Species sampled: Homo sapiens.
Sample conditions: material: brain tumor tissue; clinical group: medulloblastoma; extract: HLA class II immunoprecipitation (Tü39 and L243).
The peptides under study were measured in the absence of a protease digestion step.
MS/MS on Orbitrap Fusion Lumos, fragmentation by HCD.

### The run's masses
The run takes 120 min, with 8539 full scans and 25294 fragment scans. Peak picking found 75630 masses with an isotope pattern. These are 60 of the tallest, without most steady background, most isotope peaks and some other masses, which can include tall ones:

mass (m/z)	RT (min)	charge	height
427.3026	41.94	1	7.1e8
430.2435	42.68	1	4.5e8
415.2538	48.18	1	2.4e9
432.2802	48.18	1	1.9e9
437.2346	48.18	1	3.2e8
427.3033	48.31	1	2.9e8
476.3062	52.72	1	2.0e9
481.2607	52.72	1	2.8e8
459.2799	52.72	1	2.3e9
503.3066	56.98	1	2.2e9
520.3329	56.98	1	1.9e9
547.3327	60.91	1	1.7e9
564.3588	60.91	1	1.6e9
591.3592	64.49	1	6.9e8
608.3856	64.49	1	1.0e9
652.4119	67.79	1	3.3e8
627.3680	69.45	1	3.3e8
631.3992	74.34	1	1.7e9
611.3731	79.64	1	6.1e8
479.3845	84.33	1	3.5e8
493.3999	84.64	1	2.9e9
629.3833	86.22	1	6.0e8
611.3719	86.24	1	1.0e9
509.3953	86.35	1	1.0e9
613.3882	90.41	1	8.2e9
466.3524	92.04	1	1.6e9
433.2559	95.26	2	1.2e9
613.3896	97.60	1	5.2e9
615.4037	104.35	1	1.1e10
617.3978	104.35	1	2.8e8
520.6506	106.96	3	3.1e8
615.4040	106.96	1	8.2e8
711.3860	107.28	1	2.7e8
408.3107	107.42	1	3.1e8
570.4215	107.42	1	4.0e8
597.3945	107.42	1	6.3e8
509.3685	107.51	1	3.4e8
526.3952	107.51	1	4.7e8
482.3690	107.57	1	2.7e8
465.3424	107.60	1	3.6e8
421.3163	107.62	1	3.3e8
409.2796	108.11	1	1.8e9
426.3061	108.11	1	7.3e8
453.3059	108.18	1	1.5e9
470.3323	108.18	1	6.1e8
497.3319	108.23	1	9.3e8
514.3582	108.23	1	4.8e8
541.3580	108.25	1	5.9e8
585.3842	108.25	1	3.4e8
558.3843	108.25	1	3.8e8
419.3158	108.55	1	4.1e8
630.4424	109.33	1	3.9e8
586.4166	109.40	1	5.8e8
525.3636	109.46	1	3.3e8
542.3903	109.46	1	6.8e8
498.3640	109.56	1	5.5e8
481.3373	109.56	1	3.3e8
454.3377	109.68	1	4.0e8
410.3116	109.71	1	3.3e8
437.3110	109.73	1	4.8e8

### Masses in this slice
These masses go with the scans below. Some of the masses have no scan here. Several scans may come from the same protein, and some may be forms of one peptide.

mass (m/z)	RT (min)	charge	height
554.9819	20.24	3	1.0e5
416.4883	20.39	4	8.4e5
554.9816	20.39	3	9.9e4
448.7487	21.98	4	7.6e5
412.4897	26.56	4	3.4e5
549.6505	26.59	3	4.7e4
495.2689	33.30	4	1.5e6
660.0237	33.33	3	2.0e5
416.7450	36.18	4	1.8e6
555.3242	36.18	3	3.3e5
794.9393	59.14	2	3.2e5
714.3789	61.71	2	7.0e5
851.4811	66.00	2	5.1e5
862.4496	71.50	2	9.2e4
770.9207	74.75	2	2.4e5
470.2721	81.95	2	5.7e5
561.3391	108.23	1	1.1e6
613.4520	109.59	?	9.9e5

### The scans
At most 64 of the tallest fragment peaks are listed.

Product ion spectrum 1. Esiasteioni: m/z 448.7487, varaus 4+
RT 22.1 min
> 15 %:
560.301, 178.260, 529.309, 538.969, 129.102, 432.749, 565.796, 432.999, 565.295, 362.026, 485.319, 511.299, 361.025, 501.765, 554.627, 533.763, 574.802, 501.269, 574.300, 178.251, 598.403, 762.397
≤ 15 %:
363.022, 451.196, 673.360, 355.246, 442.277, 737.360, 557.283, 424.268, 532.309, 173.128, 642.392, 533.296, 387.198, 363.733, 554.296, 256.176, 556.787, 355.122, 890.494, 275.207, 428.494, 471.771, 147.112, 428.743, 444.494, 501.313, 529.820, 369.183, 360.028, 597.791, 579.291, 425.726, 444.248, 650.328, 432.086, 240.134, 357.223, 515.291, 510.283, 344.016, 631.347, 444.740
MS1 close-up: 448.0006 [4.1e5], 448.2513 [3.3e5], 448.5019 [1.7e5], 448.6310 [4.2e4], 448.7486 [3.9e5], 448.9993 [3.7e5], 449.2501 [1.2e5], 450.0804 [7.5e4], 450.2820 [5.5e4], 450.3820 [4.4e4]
Rank 1: ISRIKQSELSAKM[Oxidation]RE
Confidence: near certain, 99%
Annotation: 173.128 a2, 357.223 b3, 363.733 b6^2, 369.183 y6^2, 387.198 y3-CH4SO, 425.726 y7^2, 432.749 precursor-CH4SO^4, 432.999 precursor-CH4SO^4 iso1, 444.248 precursor-H2O^4, 444.494 precursor-NH3^4, 451.196 y3, 471.771 b8^2, 485.319 internal SRIK, 501.765 y9-CH4SO^2, 515.291 y4-CH4SO, 533.763 y9^2, 560.301 y14^3, 565.796 y10-CH4SO^2, 579.291 y4, 597.791 y10^2, 598.403 b5, 650.328 y5, 673.360 y6-CH4SO, 737.360 y6
Apparently also in the isolation window: RVVSSIEQKTEGAEKK/4 at m/z 448.00, with 147.112 y1, 256.176 b2, 275.207 y2, 355.246 b3, 442.277 b4, 529.309 b5, 532.309 y5, 642.392 b6, 762.397 y7, 890.494 y8

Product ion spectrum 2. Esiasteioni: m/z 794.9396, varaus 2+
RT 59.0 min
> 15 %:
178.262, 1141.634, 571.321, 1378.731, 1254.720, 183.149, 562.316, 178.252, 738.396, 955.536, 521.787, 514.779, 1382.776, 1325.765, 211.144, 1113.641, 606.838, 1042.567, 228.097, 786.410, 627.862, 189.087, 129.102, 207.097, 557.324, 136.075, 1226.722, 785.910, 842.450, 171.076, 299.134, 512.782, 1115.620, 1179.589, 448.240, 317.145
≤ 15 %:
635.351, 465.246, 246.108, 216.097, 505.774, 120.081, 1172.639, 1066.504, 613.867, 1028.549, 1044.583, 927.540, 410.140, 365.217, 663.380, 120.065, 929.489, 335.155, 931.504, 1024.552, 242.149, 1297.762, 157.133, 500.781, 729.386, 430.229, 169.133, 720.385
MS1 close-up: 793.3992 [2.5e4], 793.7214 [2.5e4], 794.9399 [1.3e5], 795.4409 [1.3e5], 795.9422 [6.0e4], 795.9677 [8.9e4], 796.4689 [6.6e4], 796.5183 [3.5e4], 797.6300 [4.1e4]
Rank 1: LPPYRQSISVLAGST
Confidence: near certain, 99%
Annotation: 120.065 y1, 136.075 immonium Y, 183.149 a2, 189.087 y2-H2O, 207.097 y2, 211.144 b2, 216.097 internal QS, 242.149 internal LAG, 246.108 y3-H2O, 317.145 y4-H2O, 335.155 y4, 430.229 y5-H2O, 448.240 y5, 512.782 b9-H2O^2, 521.787 b9^2, 562.316 b10-H2O^2, 571.321 b10^2, 627.862 b11^2, 663.380 b12^2, 729.386 y14-H2O^2, 738.396 y14^2, 842.450 b7, 927.540 a8, 955.536 b8, 1024.552 b9-H2O, 1042.567 b9, 1113.641 a10, 1141.634 b10, 1226.722 a11, 1254.720 b11, 1297.762 a12, 1325.765 b12, 1378.731 y13, 1382.776 b13

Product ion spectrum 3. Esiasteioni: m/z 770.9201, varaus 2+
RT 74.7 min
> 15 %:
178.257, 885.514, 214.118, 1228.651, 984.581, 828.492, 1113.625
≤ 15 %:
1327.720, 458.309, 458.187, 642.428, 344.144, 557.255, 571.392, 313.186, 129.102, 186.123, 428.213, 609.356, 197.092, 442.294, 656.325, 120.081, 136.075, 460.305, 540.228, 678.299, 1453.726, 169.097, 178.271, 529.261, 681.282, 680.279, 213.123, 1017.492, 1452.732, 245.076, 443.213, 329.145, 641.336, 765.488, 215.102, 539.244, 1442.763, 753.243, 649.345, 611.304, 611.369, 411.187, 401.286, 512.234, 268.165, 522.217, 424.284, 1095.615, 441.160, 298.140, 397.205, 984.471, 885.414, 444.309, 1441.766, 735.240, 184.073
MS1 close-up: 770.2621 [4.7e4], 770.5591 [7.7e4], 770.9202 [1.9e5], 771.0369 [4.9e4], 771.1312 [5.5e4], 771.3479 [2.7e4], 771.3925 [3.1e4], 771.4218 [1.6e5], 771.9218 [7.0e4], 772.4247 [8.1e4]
Rank 1: VNVDEVGGEALGRLL
Confidence: near certain, 99%
Annotation: 186.123 a2, 197.092 b2-NH3, 214.118 b2, 215.102 internal VD, 245.076 internal DE, 313.186 b3, 329.145 internal NVD, 344.144 internal VDE, 401.286 y3, 411.187 b4-NH3, 428.213 b4, 443.213 internal VDEV, 458.187 internal NVDE, 458.309 y4, 529.261 a5, 539.244 b5-H2O, 540.228 b5-NH3, 557.255 b5, 571.392 y5, 642.428 y6, 656.325 b6, 828.492 y8, 885.514 y9, 984.581 y10, 1095.615 y11-H2O, 1113.625 y11, 1228.651 y12, 1327.720 y13, 1441.766 y14

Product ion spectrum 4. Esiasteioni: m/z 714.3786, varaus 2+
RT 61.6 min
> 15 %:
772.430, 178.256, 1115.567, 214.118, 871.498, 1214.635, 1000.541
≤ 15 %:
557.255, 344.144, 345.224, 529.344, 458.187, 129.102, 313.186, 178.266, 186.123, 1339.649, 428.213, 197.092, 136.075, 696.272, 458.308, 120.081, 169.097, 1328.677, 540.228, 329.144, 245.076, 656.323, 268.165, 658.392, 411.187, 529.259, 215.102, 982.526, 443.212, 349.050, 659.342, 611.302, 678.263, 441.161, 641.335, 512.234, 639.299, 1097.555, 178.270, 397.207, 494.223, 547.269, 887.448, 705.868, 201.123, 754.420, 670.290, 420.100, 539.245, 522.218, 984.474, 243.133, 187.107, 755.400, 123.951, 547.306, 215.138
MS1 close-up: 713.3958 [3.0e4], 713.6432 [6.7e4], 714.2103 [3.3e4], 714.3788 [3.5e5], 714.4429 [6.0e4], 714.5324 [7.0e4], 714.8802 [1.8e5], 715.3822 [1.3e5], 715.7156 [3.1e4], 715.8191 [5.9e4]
Relative to scan 3, this peptide measures about 113.08 Da lighter. Recurring here: that scan's b2, b3, b4, b5 and b6. Moved by the same mass: scan 3's y4 to 345.224 (y3 here), y5 to 458.308 (y4 here), y6 to 529.344 (y5 here), y9 to 772.430 (y8 here), y10 to 871.498 (y9 here).
Rank 1: VNVDEVGGEALGRL
Confidence: near certain, 99%
Annotation: 186.123 a2, 187.107 internal VD-CO, 197.092 b2-NH3, 214.118 b2, 215.102 internal VD, 245.076 internal DE, 313.186 b3, 329.144 internal NVD, 344.144 internal VDE, 345.224 y3, 411.187 b4-NH3, 428.213 b4, 443.212 internal VDEV, 458.187 internal NVDE, 458.308 y4, 529.259 a5, 529.344 y5, 539.245 b5-H2O, 540.228 b5-NH3, 557.255 b5, 639.299 b6-NH3, 656.323 b6, 658.392 y6, 705.868 precursor-NH3^2, 754.420 y8-H2O, 755.400 y8-NH3, 772.430 y8, 871.498 y9, 982.526 y10-H2O, 1000.541 y10, 1097.555 y11-H2O, 1115.567 y11, 1214.635 y12, 1328.677 y13

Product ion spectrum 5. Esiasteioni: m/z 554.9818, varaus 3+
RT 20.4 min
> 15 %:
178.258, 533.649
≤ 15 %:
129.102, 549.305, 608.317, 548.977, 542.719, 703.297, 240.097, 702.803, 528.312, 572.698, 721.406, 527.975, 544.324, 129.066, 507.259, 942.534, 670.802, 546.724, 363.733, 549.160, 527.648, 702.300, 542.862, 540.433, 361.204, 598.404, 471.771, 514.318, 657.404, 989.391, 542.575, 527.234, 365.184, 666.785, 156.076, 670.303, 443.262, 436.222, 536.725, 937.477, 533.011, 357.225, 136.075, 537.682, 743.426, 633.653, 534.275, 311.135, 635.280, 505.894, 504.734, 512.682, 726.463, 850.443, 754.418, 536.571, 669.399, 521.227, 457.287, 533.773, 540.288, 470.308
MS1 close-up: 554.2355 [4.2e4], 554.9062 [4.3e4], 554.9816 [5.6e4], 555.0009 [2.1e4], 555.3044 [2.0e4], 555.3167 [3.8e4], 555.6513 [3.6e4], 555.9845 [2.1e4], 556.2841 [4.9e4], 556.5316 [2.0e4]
Against scan 1, this peptide measures about 129.04 Da lighter. Shared peaks include scan 1's b3, b5, b6^2 and b8^2. Moved by the same mass, divided by the ion's charge: that scan's y6 to 608.317 (y5 here), y7^2 to 361.204 (y6^2 here).
Rank 1: ISRIKQSELSAKM[Oxidation]R
Confidence: near certain, 99%
Annotation: 357.225 b3, 361.204 y6^2, 363.733 b6^2, 457.287 y4-CH4SO, 470.308 b4, 471.771 b8^2, 528.312 b9^2, 533.649 precursor-CH4SO^3, 548.977 precursor-H2O^3, 549.305 precursor-NH3^3, 598.404 b5, 608.317 y5, 657.404 y6-CH4SO, 721.406 y6, 726.463 b6, 850.443 y7, 937.477 y8, 942.534 b8

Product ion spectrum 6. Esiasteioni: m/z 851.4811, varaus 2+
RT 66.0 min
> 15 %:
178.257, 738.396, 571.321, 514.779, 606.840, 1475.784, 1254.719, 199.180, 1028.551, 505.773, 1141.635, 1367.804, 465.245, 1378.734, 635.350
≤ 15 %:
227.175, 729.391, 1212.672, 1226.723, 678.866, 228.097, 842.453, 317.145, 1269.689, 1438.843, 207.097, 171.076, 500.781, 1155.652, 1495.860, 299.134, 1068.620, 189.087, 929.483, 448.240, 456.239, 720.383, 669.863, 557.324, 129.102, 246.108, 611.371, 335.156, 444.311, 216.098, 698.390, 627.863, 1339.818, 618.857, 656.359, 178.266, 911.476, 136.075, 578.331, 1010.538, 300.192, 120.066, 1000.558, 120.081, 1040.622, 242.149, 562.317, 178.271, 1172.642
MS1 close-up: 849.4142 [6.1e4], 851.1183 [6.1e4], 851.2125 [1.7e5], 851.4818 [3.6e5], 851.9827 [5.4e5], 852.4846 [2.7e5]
Relative to scan 2, the neutral mass is about 113.08 Da heavier. Shared peaks include scan 2's y1, y2, y4, y5, y13 and y14^2. Moved by the same mass, divided by the ion's charge: that scan's b8 to 1068.620 (b9 here), b9 to 1155.652 (b10 here), b9^2 to 578.331 (b10^2 here), b10 to 1254.719 (b11 here), b10^2 to 627.863 (b11^2 here).
Rank 1: LLPPYRQSISVLAGST
Confidence: near certain, 99%
Annotation: 120.066 y1, 136.075 immonium Y, 189.087 y2-H2O, 199.180 a2, 207.097 y2, 216.098 internal AGS, 227.175 b2, 242.149 internal LAG, 246.108 y3-H2O, 300.192 internal ISV, 317.145 y4-H2O, 335.156 y4, 448.240 y5, 578.331 b10^2, 618.857 b11-H2O^2, 627.863 b11^2, 729.391 y14-H2O^2, 738.396 y14^2, 1040.622 a9, 1068.620 b9, 1155.652 b10, 1226.723 a11, 1254.719 b11, 1367.804 b12, 1378.734 y13, 1438.843 b13, 1475.784 y14, 1495.860 b14

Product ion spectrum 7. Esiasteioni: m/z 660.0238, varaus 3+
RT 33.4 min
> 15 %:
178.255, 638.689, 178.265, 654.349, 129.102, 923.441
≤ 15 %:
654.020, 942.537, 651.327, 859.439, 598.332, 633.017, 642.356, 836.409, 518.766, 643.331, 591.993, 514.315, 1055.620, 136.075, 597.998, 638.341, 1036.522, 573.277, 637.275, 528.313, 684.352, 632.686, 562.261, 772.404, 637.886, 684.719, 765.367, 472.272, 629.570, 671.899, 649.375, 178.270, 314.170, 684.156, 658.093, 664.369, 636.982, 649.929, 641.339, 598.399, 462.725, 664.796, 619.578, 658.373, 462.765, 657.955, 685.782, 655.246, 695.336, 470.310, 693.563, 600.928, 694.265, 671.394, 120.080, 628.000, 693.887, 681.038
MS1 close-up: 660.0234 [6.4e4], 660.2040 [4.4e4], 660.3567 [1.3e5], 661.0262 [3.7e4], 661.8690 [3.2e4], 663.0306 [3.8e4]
Relative to scan 1, this peptide measures about 186.08 Da heavier. Recurring here: that scan's b5. Shifted by that mass, divided by the ion's charge: scan 1's y3 to 637.275 (y4 here), y4 to 765.367 (y5 here), y5 to 836.409 (y6 here), y6 to 923.441 (y7 here), y7^2 to 518.766 (y8^2 here).
Rank 1: ISRIKQSELSAKM[Oxidation]REW
Confidence: very likely, 90%
Annotation: 462.765 b8-H2O^2, 470.310 b4, 518.766 y8^2, 528.313 b9^2, 573.277 y4-CH4SO, 598.399 b5, 637.275 y4, 638.689 precursor-CH4SO^3, 654.020 precursor-H2O^3, 654.349 precursor-NH3^3, 671.394 b12^2, 765.367 y5, 772.404 y6-CH4SO, 836.409 y6, 859.439 y7-CH4SO, 923.441 y7, 942.537 b8, 1036.522 y8, 1055.620 b9

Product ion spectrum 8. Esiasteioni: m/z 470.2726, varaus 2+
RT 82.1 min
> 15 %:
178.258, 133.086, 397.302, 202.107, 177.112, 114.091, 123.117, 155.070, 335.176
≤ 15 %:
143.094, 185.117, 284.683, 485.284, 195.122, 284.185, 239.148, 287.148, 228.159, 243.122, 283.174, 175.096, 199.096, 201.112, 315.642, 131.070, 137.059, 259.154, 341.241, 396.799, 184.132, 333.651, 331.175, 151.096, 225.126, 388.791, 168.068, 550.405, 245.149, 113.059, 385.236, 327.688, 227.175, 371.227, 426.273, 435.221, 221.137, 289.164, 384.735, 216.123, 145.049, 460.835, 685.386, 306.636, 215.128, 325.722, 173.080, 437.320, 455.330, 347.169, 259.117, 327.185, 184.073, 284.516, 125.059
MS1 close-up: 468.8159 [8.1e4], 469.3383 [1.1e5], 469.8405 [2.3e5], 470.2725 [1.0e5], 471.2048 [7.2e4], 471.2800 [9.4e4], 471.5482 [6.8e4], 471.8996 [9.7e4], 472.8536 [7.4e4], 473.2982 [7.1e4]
Rank 1: none found

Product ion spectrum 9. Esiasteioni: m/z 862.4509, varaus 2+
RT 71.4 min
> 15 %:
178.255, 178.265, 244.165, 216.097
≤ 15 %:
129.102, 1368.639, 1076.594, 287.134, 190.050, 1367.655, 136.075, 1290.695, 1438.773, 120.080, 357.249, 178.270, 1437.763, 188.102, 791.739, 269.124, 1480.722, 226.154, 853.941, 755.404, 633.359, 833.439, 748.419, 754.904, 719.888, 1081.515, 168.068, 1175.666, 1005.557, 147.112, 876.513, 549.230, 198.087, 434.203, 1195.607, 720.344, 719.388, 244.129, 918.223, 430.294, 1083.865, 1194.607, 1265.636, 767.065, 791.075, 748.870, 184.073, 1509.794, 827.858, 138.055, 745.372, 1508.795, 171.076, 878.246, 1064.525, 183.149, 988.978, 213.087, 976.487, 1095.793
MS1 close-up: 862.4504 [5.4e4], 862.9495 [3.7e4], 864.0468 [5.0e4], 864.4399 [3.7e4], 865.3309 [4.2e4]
Rank 1: NTAFDVAEKYLDIPK
Confidence: near certain, 99%
Annotation: 120.080 immonium F, 129.102 y1-H2O, 136.075 immonium Y, 147.112 y1, 188.102 a2, 198.087 b2-H2O, 216.097 b2, 226.154 y2-H2O, 244.165 y2, 269.124 b3-H2O, 287.134 b3, 357.249 y3, 434.203 b4, 549.230 b5, 719.388 y12^2, 748.419 y6, 754.904 y13^2, 755.404 y13^2 iso1, 853.941 precursor-NH3^2, 876.513 y7, 1005.557 y8, 1076.594 y9, 1175.666 y10, 1290.695 y11, 1367.655 b12, 1437.763 y12, 1438.773 y12 iso1, 1480.722 b13, 1508.795 y13, 1509.794 y13 iso1

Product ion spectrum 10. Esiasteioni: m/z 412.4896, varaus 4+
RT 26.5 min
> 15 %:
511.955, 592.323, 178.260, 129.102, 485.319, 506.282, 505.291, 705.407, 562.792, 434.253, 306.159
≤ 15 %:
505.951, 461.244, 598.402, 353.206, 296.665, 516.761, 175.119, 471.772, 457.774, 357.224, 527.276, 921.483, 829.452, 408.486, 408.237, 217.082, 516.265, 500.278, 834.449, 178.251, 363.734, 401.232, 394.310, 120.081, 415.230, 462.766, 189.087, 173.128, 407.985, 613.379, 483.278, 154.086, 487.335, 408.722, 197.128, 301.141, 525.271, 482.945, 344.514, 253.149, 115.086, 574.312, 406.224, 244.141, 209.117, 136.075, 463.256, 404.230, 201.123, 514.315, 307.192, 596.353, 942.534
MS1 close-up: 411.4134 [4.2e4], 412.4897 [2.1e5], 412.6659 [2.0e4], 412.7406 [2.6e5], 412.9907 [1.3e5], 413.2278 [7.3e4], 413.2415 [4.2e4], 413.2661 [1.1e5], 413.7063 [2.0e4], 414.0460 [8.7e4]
Against scan 5, this peptide measures about 15.99 Da lighter. Recurring here: that scan's b3, b5, b6^2, b8 and b8^2. Moved by the same mass, divided by the ion's charge: that scan's y5 to 592.323, y6 to 705.407, y6^2 to 353.206, y7 to 834.449, y8 to 921.483.
Rank 1: ISRIKQSELSAKMR
Confidence: near certain, 99%
Annotation: 173.128 a2, 175.119 y1, 189.087 internal SE-CO, 201.123 b2, 209.117 y3-NH3^2, 217.082 internal SE, 244.141 internal SR, 253.149 y4^2, 296.665 y5^2, 306.159 y2, 353.206 y6^2, 357.224 b3, 363.734 b6^2, 407.985 precursor-H2O^4, 408.237 precursor-NH3^4, 408.486 precursor-NH3^4 iso1, 408.722 y7-H2O^2, 434.253 y3, 461.244 y8^2, 462.766 b8-H2O^2, 463.256 b8-NH3^2, 471.772 b8^2, 482.945 y12^3, 483.278 y12^3 iso1, 485.319 internal SRIK, 505.291 y4, 511.955 y13^3, 516.265 y9-H2O^2, 516.761 y9-NH3^2, 525.271 y9^2, 574.312 y5-H2O, 592.323 y5, 598.402 b5, 705.407 y6, 834.449 y7, 921.483 y8, 942.534 b8

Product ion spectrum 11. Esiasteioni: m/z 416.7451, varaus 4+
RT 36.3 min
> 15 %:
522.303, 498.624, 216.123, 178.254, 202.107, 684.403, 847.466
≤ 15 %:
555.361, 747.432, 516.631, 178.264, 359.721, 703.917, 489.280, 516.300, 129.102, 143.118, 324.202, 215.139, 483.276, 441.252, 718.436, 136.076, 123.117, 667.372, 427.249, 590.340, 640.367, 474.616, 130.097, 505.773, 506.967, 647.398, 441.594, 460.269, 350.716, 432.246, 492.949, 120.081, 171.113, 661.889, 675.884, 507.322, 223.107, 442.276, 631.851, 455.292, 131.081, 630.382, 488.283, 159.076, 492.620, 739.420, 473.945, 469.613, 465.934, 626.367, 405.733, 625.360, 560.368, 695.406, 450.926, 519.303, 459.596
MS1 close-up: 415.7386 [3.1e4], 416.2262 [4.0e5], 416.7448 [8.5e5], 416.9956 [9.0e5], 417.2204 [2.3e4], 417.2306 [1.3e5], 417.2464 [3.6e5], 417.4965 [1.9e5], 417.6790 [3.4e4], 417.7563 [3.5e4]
Rank 1: VASFRKKYELRAPV
Confidence: near certain, 99%
Annotation: 120.081 immonium F, 131.081 internal AS-CO, 136.076 immonium Y, 143.118 a2, 159.076 internal AS, 171.113 b2, 215.139 y2, 442.276 y4, 460.269 b11^3, 469.613 y11^3, 488.283 y8^2, 498.624 y12^3, 516.300 b13^3, 516.631 b13^3 iso1, 519.303 internal SFRK, 522.303 y13^3, 555.361 y5, 560.368 internal FRKK, 630.382 y10^2, 667.372 y6-NH3, 684.403 y6, 695.406 y11-NH3^2, 703.917 y11^2, 747.432 y12^2, 847.466 y7

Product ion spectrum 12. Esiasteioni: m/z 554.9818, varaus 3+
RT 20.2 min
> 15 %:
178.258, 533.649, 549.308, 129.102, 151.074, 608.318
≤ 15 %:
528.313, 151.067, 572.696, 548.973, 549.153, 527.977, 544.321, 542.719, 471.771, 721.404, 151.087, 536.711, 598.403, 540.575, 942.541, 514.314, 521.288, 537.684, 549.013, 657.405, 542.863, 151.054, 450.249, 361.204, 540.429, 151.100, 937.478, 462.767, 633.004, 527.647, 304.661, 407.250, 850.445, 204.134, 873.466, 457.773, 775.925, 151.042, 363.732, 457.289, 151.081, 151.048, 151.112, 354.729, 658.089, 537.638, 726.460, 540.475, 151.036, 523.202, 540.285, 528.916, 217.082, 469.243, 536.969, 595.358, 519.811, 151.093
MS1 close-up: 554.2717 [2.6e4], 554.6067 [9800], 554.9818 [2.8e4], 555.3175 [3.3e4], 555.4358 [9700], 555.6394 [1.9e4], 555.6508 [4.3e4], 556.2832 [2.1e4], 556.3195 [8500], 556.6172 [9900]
Same precursor as scan 5 and at about the same time. The peaks in common include scan 5's b8, b8^2, b9^2, y5, y6, y6^2, y7 and y8.
Rank 1: ISRIKQSELSAKM[Oxidation]R
Confidence: near certain, 99%
Annotation: 304.661 y5^2, 354.729 b6-H2O^2, 361.204 y6^2, 363.732 b6^2, 407.250 b7^2, 450.249 y3, 457.289 y4-CH4SO, 462.767 b8-H2O^2, 469.243 y8^2, 471.771 b8^2, 521.288 y4, 528.313 b9^2, 533.649 precursor-CH4SO^3, 544.321 y5-CH4SO, 548.973 precursor-H2O^3, 549.308 precursor-NH3^3, 598.403 b5, 608.318 y5, 657.405 y6-CH4SO, 721.404 y6, 726.460 b6, 850.445 y7, 937.478 y8, 942.541 b8

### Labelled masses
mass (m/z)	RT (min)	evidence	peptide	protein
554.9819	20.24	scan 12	ISRIKQSELSAKM[Oxidation]R	APOC1
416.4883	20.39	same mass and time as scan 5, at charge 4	ISRIKQSELSAKM[Oxidation]R	APOC1
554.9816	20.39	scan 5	ISRIKQSELSAKM[Oxidation]R	APOC1
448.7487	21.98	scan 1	ISRIKQSELSAKM[Oxidation]RE	APOC1
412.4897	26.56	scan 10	ISRIKQSELSAKMR	APOC1
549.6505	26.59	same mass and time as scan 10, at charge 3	ISRIKQSELSAKMR	APOC1
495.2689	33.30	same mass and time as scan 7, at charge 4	ISRIKQSELSAKM[Oxidation]REW	APOC1
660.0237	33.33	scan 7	ISRIKQSELSAKM[Oxidation]REW	APOC1
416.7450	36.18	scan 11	VASFRKKYELRAPV	PEBP1
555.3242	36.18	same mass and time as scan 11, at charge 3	VASFRKKYELRAPV	PEBP1
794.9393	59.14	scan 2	LPPYRQSISVLAGST	TCN2
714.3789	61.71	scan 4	VNVDEVGGEALGRL	HBB (or a close relative)
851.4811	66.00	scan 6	LLPPYRQSISVLAGST	TCN2
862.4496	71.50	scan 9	NTAFDVAEKYLDIPK	ACTN1
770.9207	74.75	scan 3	VNVDEVGGEALGRLL	HBB (or a close relative)
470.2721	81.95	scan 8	not assigned	-
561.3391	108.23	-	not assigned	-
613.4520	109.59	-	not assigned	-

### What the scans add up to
- Scans 1, 5, 7, 10 and 12: 3 peptides of Apolipoprotein C-I (APOC1, P02654). These scans cover residues 52-67 of its 83 residues.
- Scans 2 and 6: 2 peptides of Transcobalamin-2 (TCN2, P20062). These scans cover residues 339-354 of its 427 residues.
- Scans 3 and 4: 2 peptides of Hemoglobin subunit beta (HBB, P68871). These scans cover residues 19-33 of its 147 residues.